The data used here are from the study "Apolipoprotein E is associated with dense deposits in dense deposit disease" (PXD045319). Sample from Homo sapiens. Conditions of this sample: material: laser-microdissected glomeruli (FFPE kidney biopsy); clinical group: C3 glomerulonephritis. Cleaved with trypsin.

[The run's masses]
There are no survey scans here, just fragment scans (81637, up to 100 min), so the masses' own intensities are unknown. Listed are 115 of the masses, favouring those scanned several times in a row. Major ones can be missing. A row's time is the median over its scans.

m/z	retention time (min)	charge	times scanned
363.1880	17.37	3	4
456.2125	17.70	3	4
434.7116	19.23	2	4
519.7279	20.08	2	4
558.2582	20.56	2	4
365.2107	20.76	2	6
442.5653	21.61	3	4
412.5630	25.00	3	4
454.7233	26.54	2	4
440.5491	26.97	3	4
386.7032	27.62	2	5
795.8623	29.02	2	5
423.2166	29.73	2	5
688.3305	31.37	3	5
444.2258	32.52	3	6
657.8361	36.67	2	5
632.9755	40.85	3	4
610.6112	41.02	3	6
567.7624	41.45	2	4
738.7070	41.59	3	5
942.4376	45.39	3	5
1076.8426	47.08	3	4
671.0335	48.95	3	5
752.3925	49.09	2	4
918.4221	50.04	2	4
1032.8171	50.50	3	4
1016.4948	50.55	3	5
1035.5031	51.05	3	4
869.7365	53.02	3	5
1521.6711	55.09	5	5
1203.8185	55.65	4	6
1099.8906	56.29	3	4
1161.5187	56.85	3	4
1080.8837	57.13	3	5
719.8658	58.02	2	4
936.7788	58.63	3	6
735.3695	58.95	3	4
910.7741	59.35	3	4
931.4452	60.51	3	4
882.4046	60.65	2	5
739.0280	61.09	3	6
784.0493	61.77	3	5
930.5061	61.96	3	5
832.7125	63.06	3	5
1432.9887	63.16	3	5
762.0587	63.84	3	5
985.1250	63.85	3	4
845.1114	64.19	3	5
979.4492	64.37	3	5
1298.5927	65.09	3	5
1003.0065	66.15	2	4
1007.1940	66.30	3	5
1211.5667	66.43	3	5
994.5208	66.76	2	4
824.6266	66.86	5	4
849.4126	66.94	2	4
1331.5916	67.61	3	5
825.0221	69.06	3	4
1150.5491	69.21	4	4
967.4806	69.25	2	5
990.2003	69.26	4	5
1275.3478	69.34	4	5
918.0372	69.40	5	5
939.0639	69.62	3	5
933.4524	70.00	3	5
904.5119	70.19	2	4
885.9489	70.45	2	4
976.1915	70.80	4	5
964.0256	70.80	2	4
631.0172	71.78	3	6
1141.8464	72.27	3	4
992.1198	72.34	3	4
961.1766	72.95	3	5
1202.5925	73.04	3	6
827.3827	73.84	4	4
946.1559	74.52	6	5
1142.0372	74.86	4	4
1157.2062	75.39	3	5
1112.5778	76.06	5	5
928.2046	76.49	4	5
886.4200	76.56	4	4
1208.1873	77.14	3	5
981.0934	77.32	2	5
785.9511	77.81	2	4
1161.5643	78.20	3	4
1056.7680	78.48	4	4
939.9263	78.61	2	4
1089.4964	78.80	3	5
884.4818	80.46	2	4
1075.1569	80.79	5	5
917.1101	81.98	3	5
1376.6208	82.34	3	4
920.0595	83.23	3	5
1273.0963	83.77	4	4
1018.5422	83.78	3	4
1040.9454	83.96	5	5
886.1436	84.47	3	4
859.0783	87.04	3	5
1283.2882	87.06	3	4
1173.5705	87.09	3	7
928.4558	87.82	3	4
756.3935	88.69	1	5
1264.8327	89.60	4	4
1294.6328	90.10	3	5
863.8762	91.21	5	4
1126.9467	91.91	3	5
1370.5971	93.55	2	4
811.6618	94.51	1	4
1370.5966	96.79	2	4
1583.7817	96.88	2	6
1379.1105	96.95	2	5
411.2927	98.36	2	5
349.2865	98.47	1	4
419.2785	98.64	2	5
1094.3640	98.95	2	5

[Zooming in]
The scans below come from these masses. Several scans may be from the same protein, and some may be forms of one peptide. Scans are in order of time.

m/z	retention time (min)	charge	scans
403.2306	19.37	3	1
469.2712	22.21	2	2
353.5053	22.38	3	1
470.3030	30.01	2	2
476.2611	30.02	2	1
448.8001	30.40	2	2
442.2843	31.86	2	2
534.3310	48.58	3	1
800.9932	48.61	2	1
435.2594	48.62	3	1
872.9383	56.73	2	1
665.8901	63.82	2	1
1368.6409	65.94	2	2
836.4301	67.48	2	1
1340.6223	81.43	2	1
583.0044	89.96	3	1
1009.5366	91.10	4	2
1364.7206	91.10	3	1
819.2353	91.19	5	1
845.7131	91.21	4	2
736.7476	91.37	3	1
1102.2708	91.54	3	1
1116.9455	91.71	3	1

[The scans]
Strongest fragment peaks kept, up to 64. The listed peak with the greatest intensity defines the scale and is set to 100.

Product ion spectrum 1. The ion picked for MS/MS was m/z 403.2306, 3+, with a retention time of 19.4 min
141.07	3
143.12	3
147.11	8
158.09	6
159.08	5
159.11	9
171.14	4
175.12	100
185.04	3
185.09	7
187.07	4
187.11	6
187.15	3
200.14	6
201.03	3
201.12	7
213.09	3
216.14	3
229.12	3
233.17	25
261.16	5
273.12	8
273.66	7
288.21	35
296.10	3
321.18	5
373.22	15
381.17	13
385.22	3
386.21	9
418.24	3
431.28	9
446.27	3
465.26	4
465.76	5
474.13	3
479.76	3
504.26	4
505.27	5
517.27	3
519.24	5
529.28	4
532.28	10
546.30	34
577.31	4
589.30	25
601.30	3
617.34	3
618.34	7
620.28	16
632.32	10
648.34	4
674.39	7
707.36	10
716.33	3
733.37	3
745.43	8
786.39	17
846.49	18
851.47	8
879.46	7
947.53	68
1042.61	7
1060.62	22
Annotated peaks: 175.12 = y_1; 431.28 = y_3; 216.14 = y_3++; 546.30 = y_4; 273.66 = y_4++; 674.39 = y_5; 745.43 = y_6; 373.22 = y_6++; 846.49 = y_7; 947.53 = y_8; 1060.62 = y_9; 261.16 = b_2; 158.09 = y_1-NH3; 529.28 = y_4-NH3; 465.26 = y_8-H2O++; 465.76 = y_8-NH3++; 1042.61 = y_9-H2O; 233.17 = a_2; 200.14 = int. AK
Sequence: FLTTAKDK[Methyl]NR
Probability: 85%
Competing matches: none
Protein: Complement C3 (C3, P01024)

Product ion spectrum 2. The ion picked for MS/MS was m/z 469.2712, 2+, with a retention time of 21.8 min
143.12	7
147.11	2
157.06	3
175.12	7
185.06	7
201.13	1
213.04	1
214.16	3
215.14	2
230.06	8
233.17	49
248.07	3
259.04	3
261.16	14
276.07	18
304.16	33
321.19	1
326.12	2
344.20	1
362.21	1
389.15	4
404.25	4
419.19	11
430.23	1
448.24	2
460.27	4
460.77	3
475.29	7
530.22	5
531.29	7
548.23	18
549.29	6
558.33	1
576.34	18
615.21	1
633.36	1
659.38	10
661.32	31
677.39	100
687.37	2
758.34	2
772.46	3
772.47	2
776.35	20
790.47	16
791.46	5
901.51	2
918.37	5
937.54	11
Against scan 1, this peptide measures about 270.14 Da lighter. The peaks in common include that scan's b_2. Moved by the same mass: that scan's y_5 to 404.25 (y_3 here), y_6 to 475.29 (y_4 here), y_7 to 576.34 (y_5 here), y_8 to 677.39 (y_6 here), y_9 to 790.47 (y_7 here).
Annotated peaks: 147.11 = y_1; 404.25 = y_3; 475.29 = y_4; 576.34 = y_5; 677.39 = y_6; 790.47 = y_7; 261.16 = b_2; 362.21 = b_3; 558.33 = y_5-H2O; 772.46 = y_7-H2O; 344.20 = b_3-H2O; 659.38 = b_6-NH3; 233.17 = a_2; 460.27 = precursor-H2O++; 460.77 = precursor-NH3++; 937.54 = precursor; 214.16 = int. AK[Methyl]; 215.14 = int. LT; 430.23 = int. TAK[Methyl]D
Sequence: FLTTAK[Methyl]DK
Probability: 70%
Competing matches: FLTTAKD[Methyl]K, 10%; FLTTAKDK[Methyl], 5%
The peaks do not settle the modification site.
Protein: Complement C3 (C3, P01024)

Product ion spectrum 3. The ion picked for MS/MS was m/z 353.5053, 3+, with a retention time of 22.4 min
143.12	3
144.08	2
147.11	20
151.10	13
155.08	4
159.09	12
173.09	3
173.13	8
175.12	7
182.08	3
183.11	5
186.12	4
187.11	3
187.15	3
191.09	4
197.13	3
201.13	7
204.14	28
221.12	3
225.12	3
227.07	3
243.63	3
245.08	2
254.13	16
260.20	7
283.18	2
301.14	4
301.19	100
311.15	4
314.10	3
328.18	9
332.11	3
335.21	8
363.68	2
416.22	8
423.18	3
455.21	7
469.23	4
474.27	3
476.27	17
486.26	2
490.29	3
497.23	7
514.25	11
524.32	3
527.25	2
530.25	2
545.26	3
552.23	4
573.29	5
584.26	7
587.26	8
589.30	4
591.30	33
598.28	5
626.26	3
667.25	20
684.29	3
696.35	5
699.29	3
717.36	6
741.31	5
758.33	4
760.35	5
Annotated peaks: 147.11 = y_1; 204.14 = y_2; 301.19 = y_3; 151.10 = y_3++; 416.22 = y_4; 545.26 = y_5; 328.18 = b_2; 186.12 = y_2-H2O; 187.11 = y_2-NH3; 283.18 = y_3-H2O; 527.25 = y_5-H2O; 311.15 = b_2-NH3; 497.23 = b_3-NH3; 741.31 = b_5-NH3; 144.08 = a_1; 486.26 = a_3; 155.08 = int. PG; 227.07 = int. ED-H2O; 245.08 = int. ED; 587.26 = int. RWED; 159.09 = Imm-W
Sequence: [Carbamidomethyl]-NRWEDPGK
Probability: 75%
Competing matches: none
Protein: Complement C3 (C3, P01024), if the peptide is right

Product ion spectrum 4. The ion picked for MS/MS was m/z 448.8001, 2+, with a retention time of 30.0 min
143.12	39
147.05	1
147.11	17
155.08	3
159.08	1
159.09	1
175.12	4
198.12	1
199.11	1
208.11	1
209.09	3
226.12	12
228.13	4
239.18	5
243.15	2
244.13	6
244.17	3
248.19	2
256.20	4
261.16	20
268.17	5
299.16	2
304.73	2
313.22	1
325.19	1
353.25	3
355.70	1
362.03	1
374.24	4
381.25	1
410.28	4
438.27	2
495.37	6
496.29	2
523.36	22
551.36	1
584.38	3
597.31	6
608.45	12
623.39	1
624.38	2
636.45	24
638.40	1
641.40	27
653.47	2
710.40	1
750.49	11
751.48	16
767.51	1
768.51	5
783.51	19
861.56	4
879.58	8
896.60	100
Annotated peaks: 147.11 = y_1; 261.16 = y_2; 374.24 = y_3; 244.17 = y_4++; 584.38 = y_5; 641.40 = y_6; 783.51 = y_7; 256.20 = b_2; 313.22 = b_3; 410.28 = b_4; 523.36 = b_5; 636.45 = b_6; 750.49 = b_7; 243.15 = y_2-H2O; 244.13 = y_2-NH3; 624.38 = y_6-NH3; 239.18 = b_2-NH3; 495.37 = a_5; 608.45 = a_6; 896.60 = precursor; 268.17 = int. GPL; 381.25 = int. GPLL; 438.27 = int. PLLN
Sequence: LK[Methyl]GPLLNK
Probability: 90%
Competing matches: none
Protein: Complement C3 (C3, P01024)

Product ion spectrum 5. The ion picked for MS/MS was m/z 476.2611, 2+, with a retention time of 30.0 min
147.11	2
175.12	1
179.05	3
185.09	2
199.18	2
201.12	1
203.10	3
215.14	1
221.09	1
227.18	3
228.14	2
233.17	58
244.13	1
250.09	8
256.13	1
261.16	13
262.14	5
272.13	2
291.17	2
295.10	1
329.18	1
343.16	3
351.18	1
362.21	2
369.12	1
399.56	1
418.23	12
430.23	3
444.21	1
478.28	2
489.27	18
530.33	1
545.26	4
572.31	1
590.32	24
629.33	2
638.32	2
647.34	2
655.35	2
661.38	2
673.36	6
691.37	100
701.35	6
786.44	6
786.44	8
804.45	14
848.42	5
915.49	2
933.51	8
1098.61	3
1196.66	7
Relative to scan 1, the neutral mass is about 256.16 Da lighter. The peaks in common include scan 1's b_2. Shifted by that mass: that scan's y_5 to 418.23 (y_3 here), y_6 to 489.27 (y_4 here), y_7 to 590.32 (y_5 here), y_8 to 691.37 (y_6 here), y_9 to 804.45 (y_7 here).
Annotated peaks: 147.11 = y_1; 262.14 = y_2; 418.23 = y_3; 489.27 = y_4; 590.32 = y_5; 691.37 = y_6; 804.45 = y_7; 261.16 = b_2; 362.21 = b_3; 244.13 = y_2-H2O; 572.31 = y_5-H2O; 786.44 = y_7-H2O; 673.36 = b_6-NH3; 233.17 = a_2; 185.09 = int. TT-H2O; 203.10 = int. TT; 215.14 = int. LT; 228.14 = int. AK[Formyl]; 272.13 = int. K[Formyl]D; 329.18 = int. TAK[Formyl]; 343.16 = int. AK[Formyl]D; 430.23 = int. TTAK[Formyl]; 444.21 = int. TAK[Formyl]D
Sequence: FLTTAK[Formyl]DK
Probability: 90%
Competing matches: none
Protein: Complement C3 (C3, P01024)

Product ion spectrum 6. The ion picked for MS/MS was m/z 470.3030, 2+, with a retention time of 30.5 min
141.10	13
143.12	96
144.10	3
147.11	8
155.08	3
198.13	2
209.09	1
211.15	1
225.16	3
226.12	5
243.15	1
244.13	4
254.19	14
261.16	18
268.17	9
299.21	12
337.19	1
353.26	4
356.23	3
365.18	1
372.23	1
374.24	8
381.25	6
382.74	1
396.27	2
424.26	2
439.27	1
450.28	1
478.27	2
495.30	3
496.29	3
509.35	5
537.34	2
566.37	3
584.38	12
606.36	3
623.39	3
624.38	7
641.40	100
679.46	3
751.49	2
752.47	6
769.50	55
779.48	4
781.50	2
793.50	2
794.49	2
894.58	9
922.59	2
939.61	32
Relative to scan 4, the neutral mass is about 43.01 Da heavier. The peaks in common include that scan's y_1, y_2, y_3, y_5 and y_6. Shifted by that mass: scan 4's b_2 to 299.21, b_3 to 356.23, b_5 to 566.37, b_6 to 679.46, b_7 to 793.50.
Annotated peaks: 147.11 = y_1; 261.16 = y_2; 374.24 = y_3; 584.38 = y_5; 641.40 = y_6; 769.50 = y_7; 299.21 = b_2; 356.23 = b_3; 566.37 = b_5; 679.46 = b_6; 793.50 = b_7; 243.15 = y_2-H2O; 244.13 = y_2-NH3; 624.38 = y_6-NH3; 752.47 = y_7-NH3; 143.12 = a_1; 939.61 = precursor; 155.08 = int. GP; 211.15 = int. PL; 268.17 = int. GPL; 381.25 = int. GPLL; 396.27 = int. KGPL
Sequence: [Carbamidomethyl]-LKGPLLNK
Probability: 75%
Competing matches: none
Protein: Complement C3 (C3, P01024), if the peptide is right

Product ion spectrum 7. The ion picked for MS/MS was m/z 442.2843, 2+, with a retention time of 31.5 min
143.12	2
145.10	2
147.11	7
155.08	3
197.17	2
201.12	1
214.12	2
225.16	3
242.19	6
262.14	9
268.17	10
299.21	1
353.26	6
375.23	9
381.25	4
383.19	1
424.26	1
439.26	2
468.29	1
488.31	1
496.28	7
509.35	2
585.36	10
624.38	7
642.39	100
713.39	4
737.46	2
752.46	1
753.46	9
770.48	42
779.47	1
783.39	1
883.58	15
Against scan 4, this peptide measures about 13.03 Da lighter. Shared peaks include that scan's y_1. Moved by the same mass: scan 4's b_7 to 737.46, y_7 to 770.48.
Annotated peaks: 147.11 = y_1; 262.14 = y_2; 375.23 = y_3; 488.31 = y_4; 585.36 = y_5; 642.39 = y_6; 770.48 = y_7; 242.19 = b_2; 299.21 = b_3; 509.35 = b_5; 737.46 = b_7; 753.46 = y_7-NH3; 225.16 = b_2-NH3; 155.08 = int. GP; 268.17 = int. GPL; 381.25 = int. GPLL; 439.26 = int. PLLN[Deamidated]
Sequence: LKGPLLN[Deamidated]K
Probability: 99%
Competing matches: none
Protein: Complement C3 (C3, P01024)

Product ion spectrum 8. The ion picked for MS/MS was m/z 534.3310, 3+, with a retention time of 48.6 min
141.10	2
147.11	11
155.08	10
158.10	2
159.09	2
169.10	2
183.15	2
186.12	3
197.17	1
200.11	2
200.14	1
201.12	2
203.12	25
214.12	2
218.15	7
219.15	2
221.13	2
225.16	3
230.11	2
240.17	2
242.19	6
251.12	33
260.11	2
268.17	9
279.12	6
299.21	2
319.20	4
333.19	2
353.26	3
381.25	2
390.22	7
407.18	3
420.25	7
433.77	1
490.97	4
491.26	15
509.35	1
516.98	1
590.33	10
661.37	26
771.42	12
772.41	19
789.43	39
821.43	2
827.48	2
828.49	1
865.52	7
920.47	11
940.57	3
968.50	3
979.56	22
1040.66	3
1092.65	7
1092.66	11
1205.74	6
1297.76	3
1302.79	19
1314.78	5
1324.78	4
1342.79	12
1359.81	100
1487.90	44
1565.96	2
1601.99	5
Against scan 7, the neutral mass is about 717.42 Da heavier. Shared peaks include that scan's b_2, b_3, b_5 and y_1. Shifted by that mass: scan 7's y_2 to 979.56 (y_8 here), y_3 to 1092.65 (y_9 here), y_4 to 1205.74 (y_10 here), y_5 to 1302.79 (y_11 here), y_6 to 1359.81 (y_12 here).
Annotated peaks: 147.11 = y_1; 218.15 = y_2; 319.20 = y_3; 420.25 = y_4; 865.52 = y_7; 979.56 = y_8; 1092.65 = y_9; 1205.74 = y_10; 1302.79 = y_11; 1359.81 = y_12; 1487.90 = y_13; 242.19 = b_2; 299.21 = b_3; 509.35 = b_5; 200.14 = y_2-H2O; 201.12 = y_2-NH3; 1342.79 = y_12-NH3; 225.16 = b_2-NH3; 141.10 = b_3-H2O++; 155.08 = int. GP; 186.12 = int. KG; 268.17 = int. GPL; 333.19 = int. K[Carbamidomethyl]F; 381.25 = int. GPLL
Sequence: LKGPLLNK[Carbamidomethyl]FLTTAK
Probability: 70%
Competing matches: none
Protein: Complement C3 (C3, P01024), if the peptide is right

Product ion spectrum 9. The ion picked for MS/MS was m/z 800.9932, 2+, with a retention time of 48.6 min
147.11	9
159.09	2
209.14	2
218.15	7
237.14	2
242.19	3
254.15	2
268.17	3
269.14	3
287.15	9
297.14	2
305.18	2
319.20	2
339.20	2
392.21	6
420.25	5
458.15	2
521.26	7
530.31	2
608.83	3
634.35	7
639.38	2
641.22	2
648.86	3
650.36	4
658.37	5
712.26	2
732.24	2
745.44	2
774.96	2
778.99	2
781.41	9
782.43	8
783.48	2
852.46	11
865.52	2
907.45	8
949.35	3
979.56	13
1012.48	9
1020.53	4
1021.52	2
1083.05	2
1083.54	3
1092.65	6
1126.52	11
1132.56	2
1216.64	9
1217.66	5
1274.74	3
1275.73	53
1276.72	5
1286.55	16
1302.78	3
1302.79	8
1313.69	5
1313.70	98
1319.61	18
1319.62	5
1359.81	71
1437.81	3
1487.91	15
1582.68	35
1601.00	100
Compared with scan 7, the neutral mass is about 717.42 Da heavier. Recurring here: that scan's b_2 and y_1. Shifted by that mass: that scan's y_2 to 979.56 (y_8 here), y_3 to 1092.65 (y_9 here), y_5 to 1302.78 (y_11 here), y_6 to 1359.81 (y_12 here), y_7 to 1487.91 (y_13 here).
Annotated peaks: 147.11 = y_1; 218.15 = y_2; 319.20 = y_3; 420.25 = y_4; 865.52 = y_7; 979.56 = y_8; 1092.65 = y_9; 1302.78 = y_11; 1359.81 = y_12; 1487.91 = y_13; 242.19 = b_2; 1601.00 = precursor; 268.17 = int. GPL
Sequence: LKGPLLNK[Carbamidomethyl]FLTTAK
Probability: 70%
Competing matches: none
Protein: Complement C3 (C3, P01024), if the peptide is right

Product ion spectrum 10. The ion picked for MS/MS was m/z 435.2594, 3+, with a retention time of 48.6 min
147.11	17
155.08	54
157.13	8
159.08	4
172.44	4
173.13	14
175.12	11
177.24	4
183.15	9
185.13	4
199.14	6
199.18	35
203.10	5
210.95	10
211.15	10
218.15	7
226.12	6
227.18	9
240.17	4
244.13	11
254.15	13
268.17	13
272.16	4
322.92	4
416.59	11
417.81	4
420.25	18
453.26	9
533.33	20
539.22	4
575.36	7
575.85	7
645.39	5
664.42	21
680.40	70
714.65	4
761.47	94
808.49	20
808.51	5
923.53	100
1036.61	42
Annotated peaks: 147.11 = y_1; 218.15 = y_2; 420.25 = y_4; 533.33 = y_5; 680.40 = y_6; 808.49 = y_7; 923.53 = y_8; 1036.61 = y_9; 575.36 = y_10++; 155.08 = b_2; 268.17 = b_3; 453.26 = y_8-H2O++; 240.17 = a_3; 183.15 = int. PL-CO; 199.18 = int. LL-CO; 211.15 = int. PL; 227.18 = int. LL; 244.13 = int. N[Deamidated]K
Sequence: GPLLN[Deamidated]KFLTTAK
Probability: 99%
Competing matches: none
Protein: Complement C3 (C3, P01024)

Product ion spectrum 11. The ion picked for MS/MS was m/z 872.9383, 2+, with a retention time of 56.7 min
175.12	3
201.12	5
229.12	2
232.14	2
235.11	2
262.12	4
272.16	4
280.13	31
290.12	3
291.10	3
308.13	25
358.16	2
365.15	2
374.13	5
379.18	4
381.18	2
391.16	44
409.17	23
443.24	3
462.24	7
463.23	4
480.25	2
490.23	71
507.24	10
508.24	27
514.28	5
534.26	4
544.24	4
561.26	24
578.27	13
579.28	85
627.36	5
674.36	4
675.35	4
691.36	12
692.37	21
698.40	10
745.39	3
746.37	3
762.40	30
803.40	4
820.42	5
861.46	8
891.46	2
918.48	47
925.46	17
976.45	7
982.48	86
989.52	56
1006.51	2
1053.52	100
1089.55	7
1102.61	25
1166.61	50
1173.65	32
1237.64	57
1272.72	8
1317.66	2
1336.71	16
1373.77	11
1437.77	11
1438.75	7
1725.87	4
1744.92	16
Annotated peaks: 175.12 = y_1; 232.14 = y_2; 379.18 = y_3; 507.24 = y_4; 578.27 = y_5; 691.36 = y_6; 762.40 = y_7; 925.46 = y_8; 982.48 = y_9; 1053.52 = y_10; 1166.61 = y_11; 1237.64 = y_12; 1336.71 = y_13; 1437.77 = y_14; 308.13 = b_2; 409.17 = b_3; 508.24 = b_4; 579.28 = b_5; 692.37 = b_6; 820.42 = b_8; 514.28 = y_5-CH4SO; 627.36 = y_6-CH4SO; 698.40 = y_7-CH4SO; 861.46 = y_8-CH4SO; 918.48 = y_9-CH4SO; 989.52 = y_10-CH4SO; 1102.61 = y_11-CH4SO; 1173.65 = y_12-CH4SO; 1272.72 = y_13-CH4SO; 1373.77 = y_14-CH4SO; 290.12 = b_2-H2O; 391.16 = b_3-H2O; 490.23 = b_4-H2O; 561.26 = b_5-H2O; 674.36 = b_6-H2O; 745.39 = b_7-H2O; 280.13 = a_2; 381.18 = a_3; 480.25 = a_4; 201.12 = int. TV; 235.11 = int. YA; 272.16 = int. TVA
Sequence: [Carbamidomethyl]-SYTVAIAGYALAQM[Oxidation]GR
Probability: 55%
Competing matches: none
Protein: Complement C3 (C3, P01024), if the peptide is right

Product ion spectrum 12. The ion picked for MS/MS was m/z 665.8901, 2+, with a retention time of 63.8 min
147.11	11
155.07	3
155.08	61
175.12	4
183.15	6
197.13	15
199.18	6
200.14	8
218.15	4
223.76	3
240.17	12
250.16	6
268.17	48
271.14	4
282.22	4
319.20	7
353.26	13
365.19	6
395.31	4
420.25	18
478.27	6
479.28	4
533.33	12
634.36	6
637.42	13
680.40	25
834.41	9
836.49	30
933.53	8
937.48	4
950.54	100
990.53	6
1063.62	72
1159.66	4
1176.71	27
Relative to scan 10, this peptide measures about 27.01 Da heavier. The peaks in common include that scan's b_2, b_3, y_1, y_2, y_4, y_5 and y_6. Moved by the same mass: scan 10's y_8 to 950.54, y_9 to 1063.62.
Annotated peaks: 147.11 = y_1; 218.15 = y_2; 319.20 = y_3; 420.25 = y_4; 533.33 = y_5; 680.40 = y_6; 836.49 = y_7; 950.54 = y_8; 1063.62 = y_9; 1176.71 = y_10; 155.08 = b_2; 268.17 = b_3; 200.14 = y_2-H2O; 250.16 = b_3-H2O; 478.27 = b_5-NH3; 634.36 = b_6-NH3; 240.17 = a_3; 271.14 = int. NK[Formyl]
Sequence: GPLLNK[Formyl]FLTTAK
Probability: 90%
Competing matches: none
Protein: Complement C3 (C3, P01024)

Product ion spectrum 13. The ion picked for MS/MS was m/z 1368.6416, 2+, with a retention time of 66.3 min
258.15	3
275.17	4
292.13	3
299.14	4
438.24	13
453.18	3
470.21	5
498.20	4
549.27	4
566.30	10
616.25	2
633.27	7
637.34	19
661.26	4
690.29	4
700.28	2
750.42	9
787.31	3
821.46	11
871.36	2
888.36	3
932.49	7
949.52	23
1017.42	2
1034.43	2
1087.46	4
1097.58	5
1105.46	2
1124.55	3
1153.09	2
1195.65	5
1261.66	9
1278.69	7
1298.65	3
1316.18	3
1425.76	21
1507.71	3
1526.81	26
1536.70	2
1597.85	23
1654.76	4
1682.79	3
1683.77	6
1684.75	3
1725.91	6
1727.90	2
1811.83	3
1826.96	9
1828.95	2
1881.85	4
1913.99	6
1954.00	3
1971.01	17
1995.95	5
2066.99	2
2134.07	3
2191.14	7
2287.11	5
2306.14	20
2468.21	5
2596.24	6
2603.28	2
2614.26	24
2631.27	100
Annotated peaks: none
Sequence: not identified

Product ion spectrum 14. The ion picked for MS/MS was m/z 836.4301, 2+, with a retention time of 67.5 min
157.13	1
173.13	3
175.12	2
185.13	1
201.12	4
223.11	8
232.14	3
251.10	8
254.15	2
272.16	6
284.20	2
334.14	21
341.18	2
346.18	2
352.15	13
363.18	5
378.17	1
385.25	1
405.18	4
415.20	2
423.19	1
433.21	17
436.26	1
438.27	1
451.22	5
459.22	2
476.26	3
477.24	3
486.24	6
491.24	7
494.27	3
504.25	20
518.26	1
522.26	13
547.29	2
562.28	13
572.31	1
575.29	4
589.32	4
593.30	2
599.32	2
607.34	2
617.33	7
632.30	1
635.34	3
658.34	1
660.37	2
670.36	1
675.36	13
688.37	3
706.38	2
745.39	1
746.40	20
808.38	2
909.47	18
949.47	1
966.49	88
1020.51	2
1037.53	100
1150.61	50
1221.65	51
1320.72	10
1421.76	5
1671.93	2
Annotated peaks: 175.12 = y_1; 232.14 = y_2; 363.18 = y_3; 491.24 = y_4; 562.28 = y_5; 675.36 = y_6; 746.40 = y_7; 909.47 = y_8; 966.49 = y_9; 1037.53 = y_10; 1150.61 = y_11; 1221.65 = y_12; 1320.72 = y_13; 1421.76 = y_14; 251.10 = b_2; 352.15 = b_3; 451.22 = b_4; 522.26 = b_5; 635.34 = b_6; 706.38 = b_7; 658.34 = y_6-NH3; 949.47 = y_9-NH3; 1020.51 = y_10-NH3; 334.14 = b_3-H2O; 433.21 = b_4-H2O; 504.25 = b_5-H2O; 617.33 = b_6-H2O; 688.37 = b_7-H2O; 745.39 = b_8-H2O; 223.11 = a_2; 494.27 = a_5; 157.13 = int. AI-CO; 173.13 = int. TV-CO; 185.13 = int. AI; 201.12 = int. TV; 254.15 = int. TVA-H2O; 272.16 = int. TVA; 284.20 = int. VAI; 385.25 = int. TVAI
Sequence: SYTVAIAGYALAQMGR
Probability: 99%
Competing matches: none
Protein: Complement C3 (C3, P01024)

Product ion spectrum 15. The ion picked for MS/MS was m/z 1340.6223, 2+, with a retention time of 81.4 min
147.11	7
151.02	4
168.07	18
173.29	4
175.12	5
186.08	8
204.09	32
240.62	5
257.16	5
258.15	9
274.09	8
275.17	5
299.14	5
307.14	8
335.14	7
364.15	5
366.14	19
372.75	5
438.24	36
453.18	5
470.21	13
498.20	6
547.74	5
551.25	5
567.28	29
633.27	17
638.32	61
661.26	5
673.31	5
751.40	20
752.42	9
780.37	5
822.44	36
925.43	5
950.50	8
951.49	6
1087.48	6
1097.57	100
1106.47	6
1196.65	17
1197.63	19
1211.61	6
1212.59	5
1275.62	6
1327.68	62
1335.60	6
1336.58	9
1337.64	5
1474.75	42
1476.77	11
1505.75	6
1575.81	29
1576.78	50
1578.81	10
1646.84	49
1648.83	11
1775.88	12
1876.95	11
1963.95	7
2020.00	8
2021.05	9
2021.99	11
Annotated peaks: 147.11 = y_1; 275.17 = y_2; 438.24 = y_3; 567.28 = y_4; 638.32 = y_5; 751.40 = y_6; 822.44 = y_7; 950.50 = y_8; 1097.57 = y_9; 1196.65 = y_10; 1327.68 = y_11; 1474.75 = y_12; 1575.81 = y_13; 1646.84 = y_14; 2020.00 = y_18; 498.20 = b_5; 661.26 = b_6; 257.16 = y_2-H2O; 258.15 = y_2-NH3; 366.14 = b_3-H2O; 1336.58 = b_13-NH3; 299.14 = a_2; 470.21 = a_5; 633.27 = a_6; 335.14 = int. YGGG; 364.15 = int. AQ[Deamidated]Y
Sequence: YYGGGYGSTQATFMVFQALAQ[Deamidated]YQK
Probability: 99%
Competing matches: none
Protein: Complement C3 (C3, P01024)

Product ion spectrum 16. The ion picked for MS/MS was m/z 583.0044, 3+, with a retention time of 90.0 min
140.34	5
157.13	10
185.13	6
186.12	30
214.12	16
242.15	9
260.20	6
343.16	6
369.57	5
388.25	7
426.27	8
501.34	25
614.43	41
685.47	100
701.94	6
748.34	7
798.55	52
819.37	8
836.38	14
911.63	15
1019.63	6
Annotated peaks: 260.20 = y_2; 388.25 = y_3; 501.34 = y_4; 614.43 = y_5; 685.47 = y_6; 798.55 = y_7; 911.63 = y_8; 214.12 = b_2; 343.16 = b_3; 836.38 = b_8; 186.12 = a_2; 157.13 = int. AL-CO; 185.13 = int. AL; 242.15 = int. LQ; 426.27 = int. ALLQ
Sequence: NVEATSYALLALLQLK
Probability: 99%
Competing matches: none
Protein: Complement C3 (C3, P01024)

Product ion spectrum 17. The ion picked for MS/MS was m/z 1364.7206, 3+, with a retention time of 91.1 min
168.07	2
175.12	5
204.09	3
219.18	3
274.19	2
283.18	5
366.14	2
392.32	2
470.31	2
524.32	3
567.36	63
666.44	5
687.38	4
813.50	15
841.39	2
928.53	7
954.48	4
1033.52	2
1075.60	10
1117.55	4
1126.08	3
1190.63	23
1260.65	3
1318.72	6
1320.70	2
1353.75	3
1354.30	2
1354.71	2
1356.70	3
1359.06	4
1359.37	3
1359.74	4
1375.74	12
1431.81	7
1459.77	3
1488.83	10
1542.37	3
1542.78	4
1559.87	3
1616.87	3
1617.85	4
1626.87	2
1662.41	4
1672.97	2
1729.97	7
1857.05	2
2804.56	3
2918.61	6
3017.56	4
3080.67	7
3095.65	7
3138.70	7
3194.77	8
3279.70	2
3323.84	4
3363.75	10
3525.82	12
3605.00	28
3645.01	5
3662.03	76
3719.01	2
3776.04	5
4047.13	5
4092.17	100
Annotated peaks: none
Sequence: unassigned

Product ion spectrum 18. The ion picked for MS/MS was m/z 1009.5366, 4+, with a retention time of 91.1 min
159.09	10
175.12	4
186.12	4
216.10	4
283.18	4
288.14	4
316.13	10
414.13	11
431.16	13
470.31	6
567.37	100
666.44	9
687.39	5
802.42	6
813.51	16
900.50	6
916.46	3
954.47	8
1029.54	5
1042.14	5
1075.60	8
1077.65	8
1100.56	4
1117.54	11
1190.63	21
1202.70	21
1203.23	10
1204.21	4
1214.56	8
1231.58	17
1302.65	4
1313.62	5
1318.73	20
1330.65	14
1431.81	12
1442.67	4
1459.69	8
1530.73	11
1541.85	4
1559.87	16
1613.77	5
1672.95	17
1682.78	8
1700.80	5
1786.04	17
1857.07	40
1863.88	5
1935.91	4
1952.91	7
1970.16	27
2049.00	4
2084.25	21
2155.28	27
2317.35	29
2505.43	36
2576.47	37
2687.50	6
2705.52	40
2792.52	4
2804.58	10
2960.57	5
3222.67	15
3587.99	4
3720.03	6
Annotated peaks: 175.12 = y_1; 470.31 = y_4; 567.37 = y_5; 666.44 = y_6; 813.51 = y_7; 1075.60 = y_9; 1190.63 = y_10; 1318.73 = y_11; 1431.81 = y_12; 1559.87 = y_13; 1672.95 = y_14; 1786.04 = y_15; 1857.07 = y_16; 1970.16 = y_17; 1042.14 = y_18++; 1077.65 = y_19++; 2317.35 = y_20; 1202.70 = y_21++; 2505.43 = y_22; 2576.47 = y_23; 2705.52 = y_24; 2804.58 = y_25; 3720.03 = y_33; 316.13 = b_2; 431.16 = b_3; 954.47 = b_8; 1117.54 = b_9; 1231.58 = b_10; 1330.65 = b_11; 1459.69 = b_12; 1530.73 = b_13; 1952.91 = b_17; 2960.57 = b_26; 3222.67 = b_28; 1541.85 = y_13-H2O; 2687.50 = y_24-H2O; 3587.99 = y_32-NH3; 1214.56 = b_10-NH3; 1313.62 = b_11-NH3; 1442.67 = b_12-NH3; 1613.77 = b_14-H2O; 1700.80 = b_15-H2O; 1863.88 = b_16-H2O; 1935.91 = b_17-NH3; 288.14 = a_2; 1302.65 = a_11; 186.12 = int. GK; 283.18 = int. PGK; 687.39 = int. PGKQLY; 159.09 = Imm-W
Sequence: WEDPGKQLYNVEATSYALLALLQLKDFDFVPPVVR
Probability: 99%
Competing matches: none
Protein: Complement C3 (C3, P01024)

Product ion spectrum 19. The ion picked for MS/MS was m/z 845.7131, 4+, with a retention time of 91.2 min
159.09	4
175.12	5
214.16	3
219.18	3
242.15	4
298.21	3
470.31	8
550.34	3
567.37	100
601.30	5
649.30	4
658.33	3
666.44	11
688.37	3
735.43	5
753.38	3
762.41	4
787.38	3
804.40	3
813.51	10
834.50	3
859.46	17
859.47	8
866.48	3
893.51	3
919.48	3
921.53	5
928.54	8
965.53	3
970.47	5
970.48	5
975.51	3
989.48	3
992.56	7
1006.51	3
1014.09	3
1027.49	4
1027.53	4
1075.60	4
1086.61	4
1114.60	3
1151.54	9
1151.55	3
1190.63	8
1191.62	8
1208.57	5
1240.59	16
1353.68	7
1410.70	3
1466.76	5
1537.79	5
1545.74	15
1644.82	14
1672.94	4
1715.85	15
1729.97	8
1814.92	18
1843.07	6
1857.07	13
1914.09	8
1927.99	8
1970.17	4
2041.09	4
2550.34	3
Compared with scan 18, this peptide measures about 655.29 Da lighter. The peaks in common include that scan's y_1, y_4, y_5, y_6, y_7, y_9 and y_10.
Annotated peaks: 175.12 = y_1; 470.31 = y_4; 567.37 = y_5; 666.44 = y_6; 813.51 = y_7; 928.54 = y_8; 1075.60 = y_9; 1190.63 = y_10; 688.37 = y_11++; 1729.97 = y_14; 1843.07 = y_15; 1914.09 = y_16; 1014.09 = y_17++; 921.53 = y_24+++; 992.56 = y_26+++; 242.15 = b_2; 1006.51 = b_9; 1240.59 = b_11; 1353.68 = b_12; 1466.76 = b_13; 1537.79 = b_14; 550.34 = y_5-NH3; 601.30 = b_5-NH3; 989.48 = b_9-NH3; 1151.54 = b_10-H2O; 1086.61 = b_19-H2O++; 2550.34 = b_22-NH3; 214.16 = a_2; 298.21 = int. ALL
Sequence: QLYNVEATSYALLALLQLK[Carbamidomethyl]DFDFVPPVVR
Probability: 85%
Competing matches: none
Protein: Complement C3 (C3, P01024)

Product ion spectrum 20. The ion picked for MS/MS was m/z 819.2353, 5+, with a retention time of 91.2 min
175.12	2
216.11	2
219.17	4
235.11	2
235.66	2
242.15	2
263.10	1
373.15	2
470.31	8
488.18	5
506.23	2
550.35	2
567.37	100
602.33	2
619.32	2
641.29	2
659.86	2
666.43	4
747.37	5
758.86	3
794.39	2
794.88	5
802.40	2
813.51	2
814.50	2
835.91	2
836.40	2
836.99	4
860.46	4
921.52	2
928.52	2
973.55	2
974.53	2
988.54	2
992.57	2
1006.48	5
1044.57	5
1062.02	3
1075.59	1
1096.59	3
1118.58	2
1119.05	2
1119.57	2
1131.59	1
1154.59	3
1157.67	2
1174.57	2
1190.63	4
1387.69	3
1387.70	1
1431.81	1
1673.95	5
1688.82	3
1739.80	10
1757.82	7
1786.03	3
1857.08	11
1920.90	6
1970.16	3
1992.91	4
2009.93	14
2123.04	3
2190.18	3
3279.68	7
Relative to scan 18, this peptide measures about 57.02 Da heavier. Shared peaks include scan 18's y_6, y_7, y_9, y_10, y_12, y_15, y_16 and y_17. Moved by the same mass: scan 18's b_2 to 373.15, b_3 to 488.18, b_9 to 1174.57, b_11 to 1387.69, b_17 to 2009.93.
Annotated peaks: 175.12 = y_1; 470.31 = y_4; 235.66 = y_4++; 567.37 = y_5; 666.43 = y_6; 813.51 = y_7; 928.52 = y_8; 1075.59 = y_9; 1190.63 = y_10; 659.86 = y_11++; 1431.81 = y_12; 836.99 = y_14++; 1786.03 = y_15; 1857.08 = y_16; 1970.16 = y_17; 973.55 = y_26+++; 373.15 = b_2; 488.18 = b_3; 1174.57 = b_9; 1387.69 = b_11; 758.86 = b_12++; 794.39 = b_13++; 1688.82 = b_14; 2009.93 = b_17; 2123.04 = b_18; 1062.02 = b_18++; 1387.70 = b_24++; 3279.68 = b_28; 550.35 = y_5-NH3; 835.91 = b_14-H2O++; 836.40 = b_14-NH3++; 1757.82 = b_15-H2O; 1920.90 = b_16-H2O; 1992.91 = b_17-NH3; 216.11 = a_1; 235.11 = int. YA; 242.15 = int. QL; 263.10 = int. DF; 506.23 = int. YNVE
Sequence: [Carbamidomethyl]-WEDPGKQLYNVEATSYALLALLQLKDFDFVPPVVR
Probability: 75%
Competing matches: none
Protein: Complement C3 (C3, P01024), if the peptide is right

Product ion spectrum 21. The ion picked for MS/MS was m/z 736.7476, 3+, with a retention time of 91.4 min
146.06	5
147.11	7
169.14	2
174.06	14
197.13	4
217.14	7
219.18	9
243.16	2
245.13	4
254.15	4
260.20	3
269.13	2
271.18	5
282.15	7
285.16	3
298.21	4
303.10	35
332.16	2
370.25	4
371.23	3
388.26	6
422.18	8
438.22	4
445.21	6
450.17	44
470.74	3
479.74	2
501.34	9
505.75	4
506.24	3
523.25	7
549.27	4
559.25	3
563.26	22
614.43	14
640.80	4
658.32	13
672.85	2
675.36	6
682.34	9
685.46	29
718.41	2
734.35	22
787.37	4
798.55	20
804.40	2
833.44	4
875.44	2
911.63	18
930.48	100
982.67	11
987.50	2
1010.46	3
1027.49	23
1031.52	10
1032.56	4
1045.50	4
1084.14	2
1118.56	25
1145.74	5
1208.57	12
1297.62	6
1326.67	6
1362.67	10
Annotated peaks: 147.11 = y_1; 260.20 = y_2; 388.26 = y_3; 501.34 = y_4; 614.43 = y_5; 685.46 = y_6; 798.55 = y_7; 911.63 = y_8; 982.67 = y_9; 1145.74 = y_10; 675.36 = b_5; 804.40 = b_6; 875.44 = b_7; 1297.62 = b_11; 370.25 = y_3-H2O; 371.23 = y_3-NH3; 282.15 = b_2-NH3; 445.21 = b_3-NH3; 559.25 = b_4-NH3; 658.32 = b_5-NH3; 787.37 = b_6-NH3; 1045.50 = b_9-H2O; 1208.57 = b_10-H2O; 271.18 = a_2; 298.21 = int. ALL
Sequence: [Carbamidomethyl]-QLYNVEATSYALLALLQLK
Probability: 45%
Competing matches: none
Protein: Complement C3 (C3, P01024), if the peptide is right

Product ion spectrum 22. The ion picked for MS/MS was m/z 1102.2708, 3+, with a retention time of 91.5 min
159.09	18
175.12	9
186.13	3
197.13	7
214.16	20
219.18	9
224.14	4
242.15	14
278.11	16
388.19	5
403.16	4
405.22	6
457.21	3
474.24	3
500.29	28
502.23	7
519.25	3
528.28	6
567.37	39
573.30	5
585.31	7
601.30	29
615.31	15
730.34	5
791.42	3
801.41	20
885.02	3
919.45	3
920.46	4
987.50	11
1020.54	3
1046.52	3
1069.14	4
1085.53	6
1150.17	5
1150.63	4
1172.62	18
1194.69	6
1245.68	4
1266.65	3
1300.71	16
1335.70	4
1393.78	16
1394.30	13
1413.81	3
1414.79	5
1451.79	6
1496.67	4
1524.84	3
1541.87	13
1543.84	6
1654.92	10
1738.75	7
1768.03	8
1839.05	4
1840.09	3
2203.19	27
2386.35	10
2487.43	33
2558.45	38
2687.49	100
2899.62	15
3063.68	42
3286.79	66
Annotated peaks: 175.12 = y_1; 567.37 = y_5; 1172.62 = y_10; 1300.71 = y_11; 1413.81 = y_12; 1541.87 = y_13; 1654.92 = y_14; 1768.03 = y_15; 1839.05 = y_16; 1150.17 = y_20++; 2386.35 = y_21; 2487.43 = y_22; 2558.45 = y_23; 2687.49 = y_24; 1393.78 = y_25++; 3063.68 = y_27; 242.15 = b_2; 405.22 = b_3; 519.25 = b_4; 919.45 = b_8; 1524.84 = y_13-NH3; 224.14 = b_2-H2O; 388.19 = b_3-NH3; 502.23 = b_4-NH3; 601.30 = b_5-NH3; 730.34 = b_6-NH3; 214.16 = a_2; 197.13 = int. VP; 278.11 = int. YN
Sequence: QLYNVEATSYALLALLQLKD[Dehydrated]FDFVPPVVR
Probability: 45%
Competing matches: QLYNVEATSYALLALLQLKDFD[Dehydrated]FVPPVVR, 40%
The peaks do not settle the modification site.
Protein: Complement C3 (C3, P01024)

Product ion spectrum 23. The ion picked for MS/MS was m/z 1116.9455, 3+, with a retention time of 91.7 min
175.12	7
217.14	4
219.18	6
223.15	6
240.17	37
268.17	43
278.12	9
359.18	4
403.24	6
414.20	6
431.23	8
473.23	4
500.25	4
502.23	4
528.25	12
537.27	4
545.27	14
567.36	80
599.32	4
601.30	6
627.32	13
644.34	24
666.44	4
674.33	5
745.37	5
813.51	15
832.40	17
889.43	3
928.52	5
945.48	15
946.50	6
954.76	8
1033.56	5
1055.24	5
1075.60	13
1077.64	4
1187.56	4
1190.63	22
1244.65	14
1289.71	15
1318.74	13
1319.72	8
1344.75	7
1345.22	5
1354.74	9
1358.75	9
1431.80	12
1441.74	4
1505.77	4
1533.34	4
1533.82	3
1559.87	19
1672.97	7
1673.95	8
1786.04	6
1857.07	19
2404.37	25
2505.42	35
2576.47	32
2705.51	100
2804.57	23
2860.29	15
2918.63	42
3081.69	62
Against scan 19, the neutral mass is about 31.01 Da lighter. Shared peaks include scan 19's y_1, y_5, y_6, y_7, y_8, y_9 and y_10.
Annotated peaks: 175.12 = y_1; 567.36 = y_5; 666.44 = y_6; 813.51 = y_7; 928.52 = y_8; 1075.60 = y_9; 1190.63 = y_10; 1318.74 = y_11; 1431.80 = y_12; 1559.87 = y_13; 1672.97 = y_14; 1786.04 = y_15; 1857.07 = y_16; 1077.64 = y_19++; 2404.37 = y_21; 2505.42 = y_22; 2576.47 = y_23; 2705.51 = y_24; 2804.57 = y_25; 2918.63 = y_26; 3081.69 = y_27; 268.17 = b_2; 431.23 = b_3; 545.27 = b_4; 644.34 = b_5; 945.48 = b_8; 1344.75 = y_24-NH3++; 414.20 = b_3-NH3; 528.25 = b_4-NH3; 627.32 = b_5-NH3; 240.17 = a_2; 403.24 = a_3; 278.12 = int. YN
Sequence: [Delta:H(2)C(2)]-QLYNVEATSYALLALLQLKDFDFVPPVVR
Probability: 85%
Competing matches: none
Protein: Complement C3 (C3, P01024)

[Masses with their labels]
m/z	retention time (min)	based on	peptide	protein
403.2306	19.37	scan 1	FLTTAKDK[Methyl]NR	C3
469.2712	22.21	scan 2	FLTTAK[Methyl]DK (site uncertain)	C3
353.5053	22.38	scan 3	[Carbamidomethyl]-NRWEDPGK (uncertain)	C3, if the peptide is right
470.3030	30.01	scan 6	[Carbamidomethyl]-LKGPLLNK (uncertain)	C3, if the peptide is right
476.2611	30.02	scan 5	FLTTAK[Formyl]DK	C3
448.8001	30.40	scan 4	LK[Methyl]GPLLNK	C3
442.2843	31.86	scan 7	LKGPLLN[Deamidated]K	C3
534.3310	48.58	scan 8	LKGPLLNK[Carbamidomethyl]FLTTAK (uncertain)	C3, if the peptide is right
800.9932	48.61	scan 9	LKGPLLNK[Carbamidomethyl]FLTTAK (uncertain)	C3, if the peptide is right
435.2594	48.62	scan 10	GPLLN[Deamidated]KFLTTAK	C3
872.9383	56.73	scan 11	[Carbamidomethyl]-SYTVAIAGYALAQM[Oxidation]GR (uncertain)	C3, if the peptide is right
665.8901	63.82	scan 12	GPLLNK[Formyl]FLTTAK	C3
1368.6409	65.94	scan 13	unlabelled	-
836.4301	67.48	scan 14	SYTVAIAGYALAQMGR	C3
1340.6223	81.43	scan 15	YYGGGYGSTQATFMVFQALAQ[Deamidated]YQK	C3
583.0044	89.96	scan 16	NVEATSYALLALLQLK	C3
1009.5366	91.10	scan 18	WEDPGKQLYNVEATSYALLALLQLKDFDFVPPVVR	C3
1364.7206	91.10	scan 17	unlabelled	-
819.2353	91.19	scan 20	[Carbamidomethyl]-WEDPGKQLYNVEATSYALLALLQLKDFDFVPPVVR (uncertain)	C3, if the peptide is right
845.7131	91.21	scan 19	QLYNVEATSYALLALLQLK[Carbamidomethyl]DFDFVPPVVR	C3
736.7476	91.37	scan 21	[Carbamidomethyl]-QLYNVEATSYALLALLQLK (only a guess)	C3, if the peptide is right
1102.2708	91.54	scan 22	QLYNVEATSYALLALLQLKD[Dehydrated]FDFVPPVVR (site uncertain)	C3
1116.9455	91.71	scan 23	[Delta:H(2)C(2)]-QLYNVEATSYALLALLQLKDFDFVPPVVR	C3

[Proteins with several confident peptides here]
- Scans 1, 2, 4, 5, 7, 10, 12, 14, 15, 16, 18, 19, 22 and 23: 9 peptides of Complement C3 (C3, P01024). These scans cover residues 1186-1254 and 1261-1284 of its 1663 residues. Scans 3, 6, 8, 9, 11, 20 and 21 may belong here too.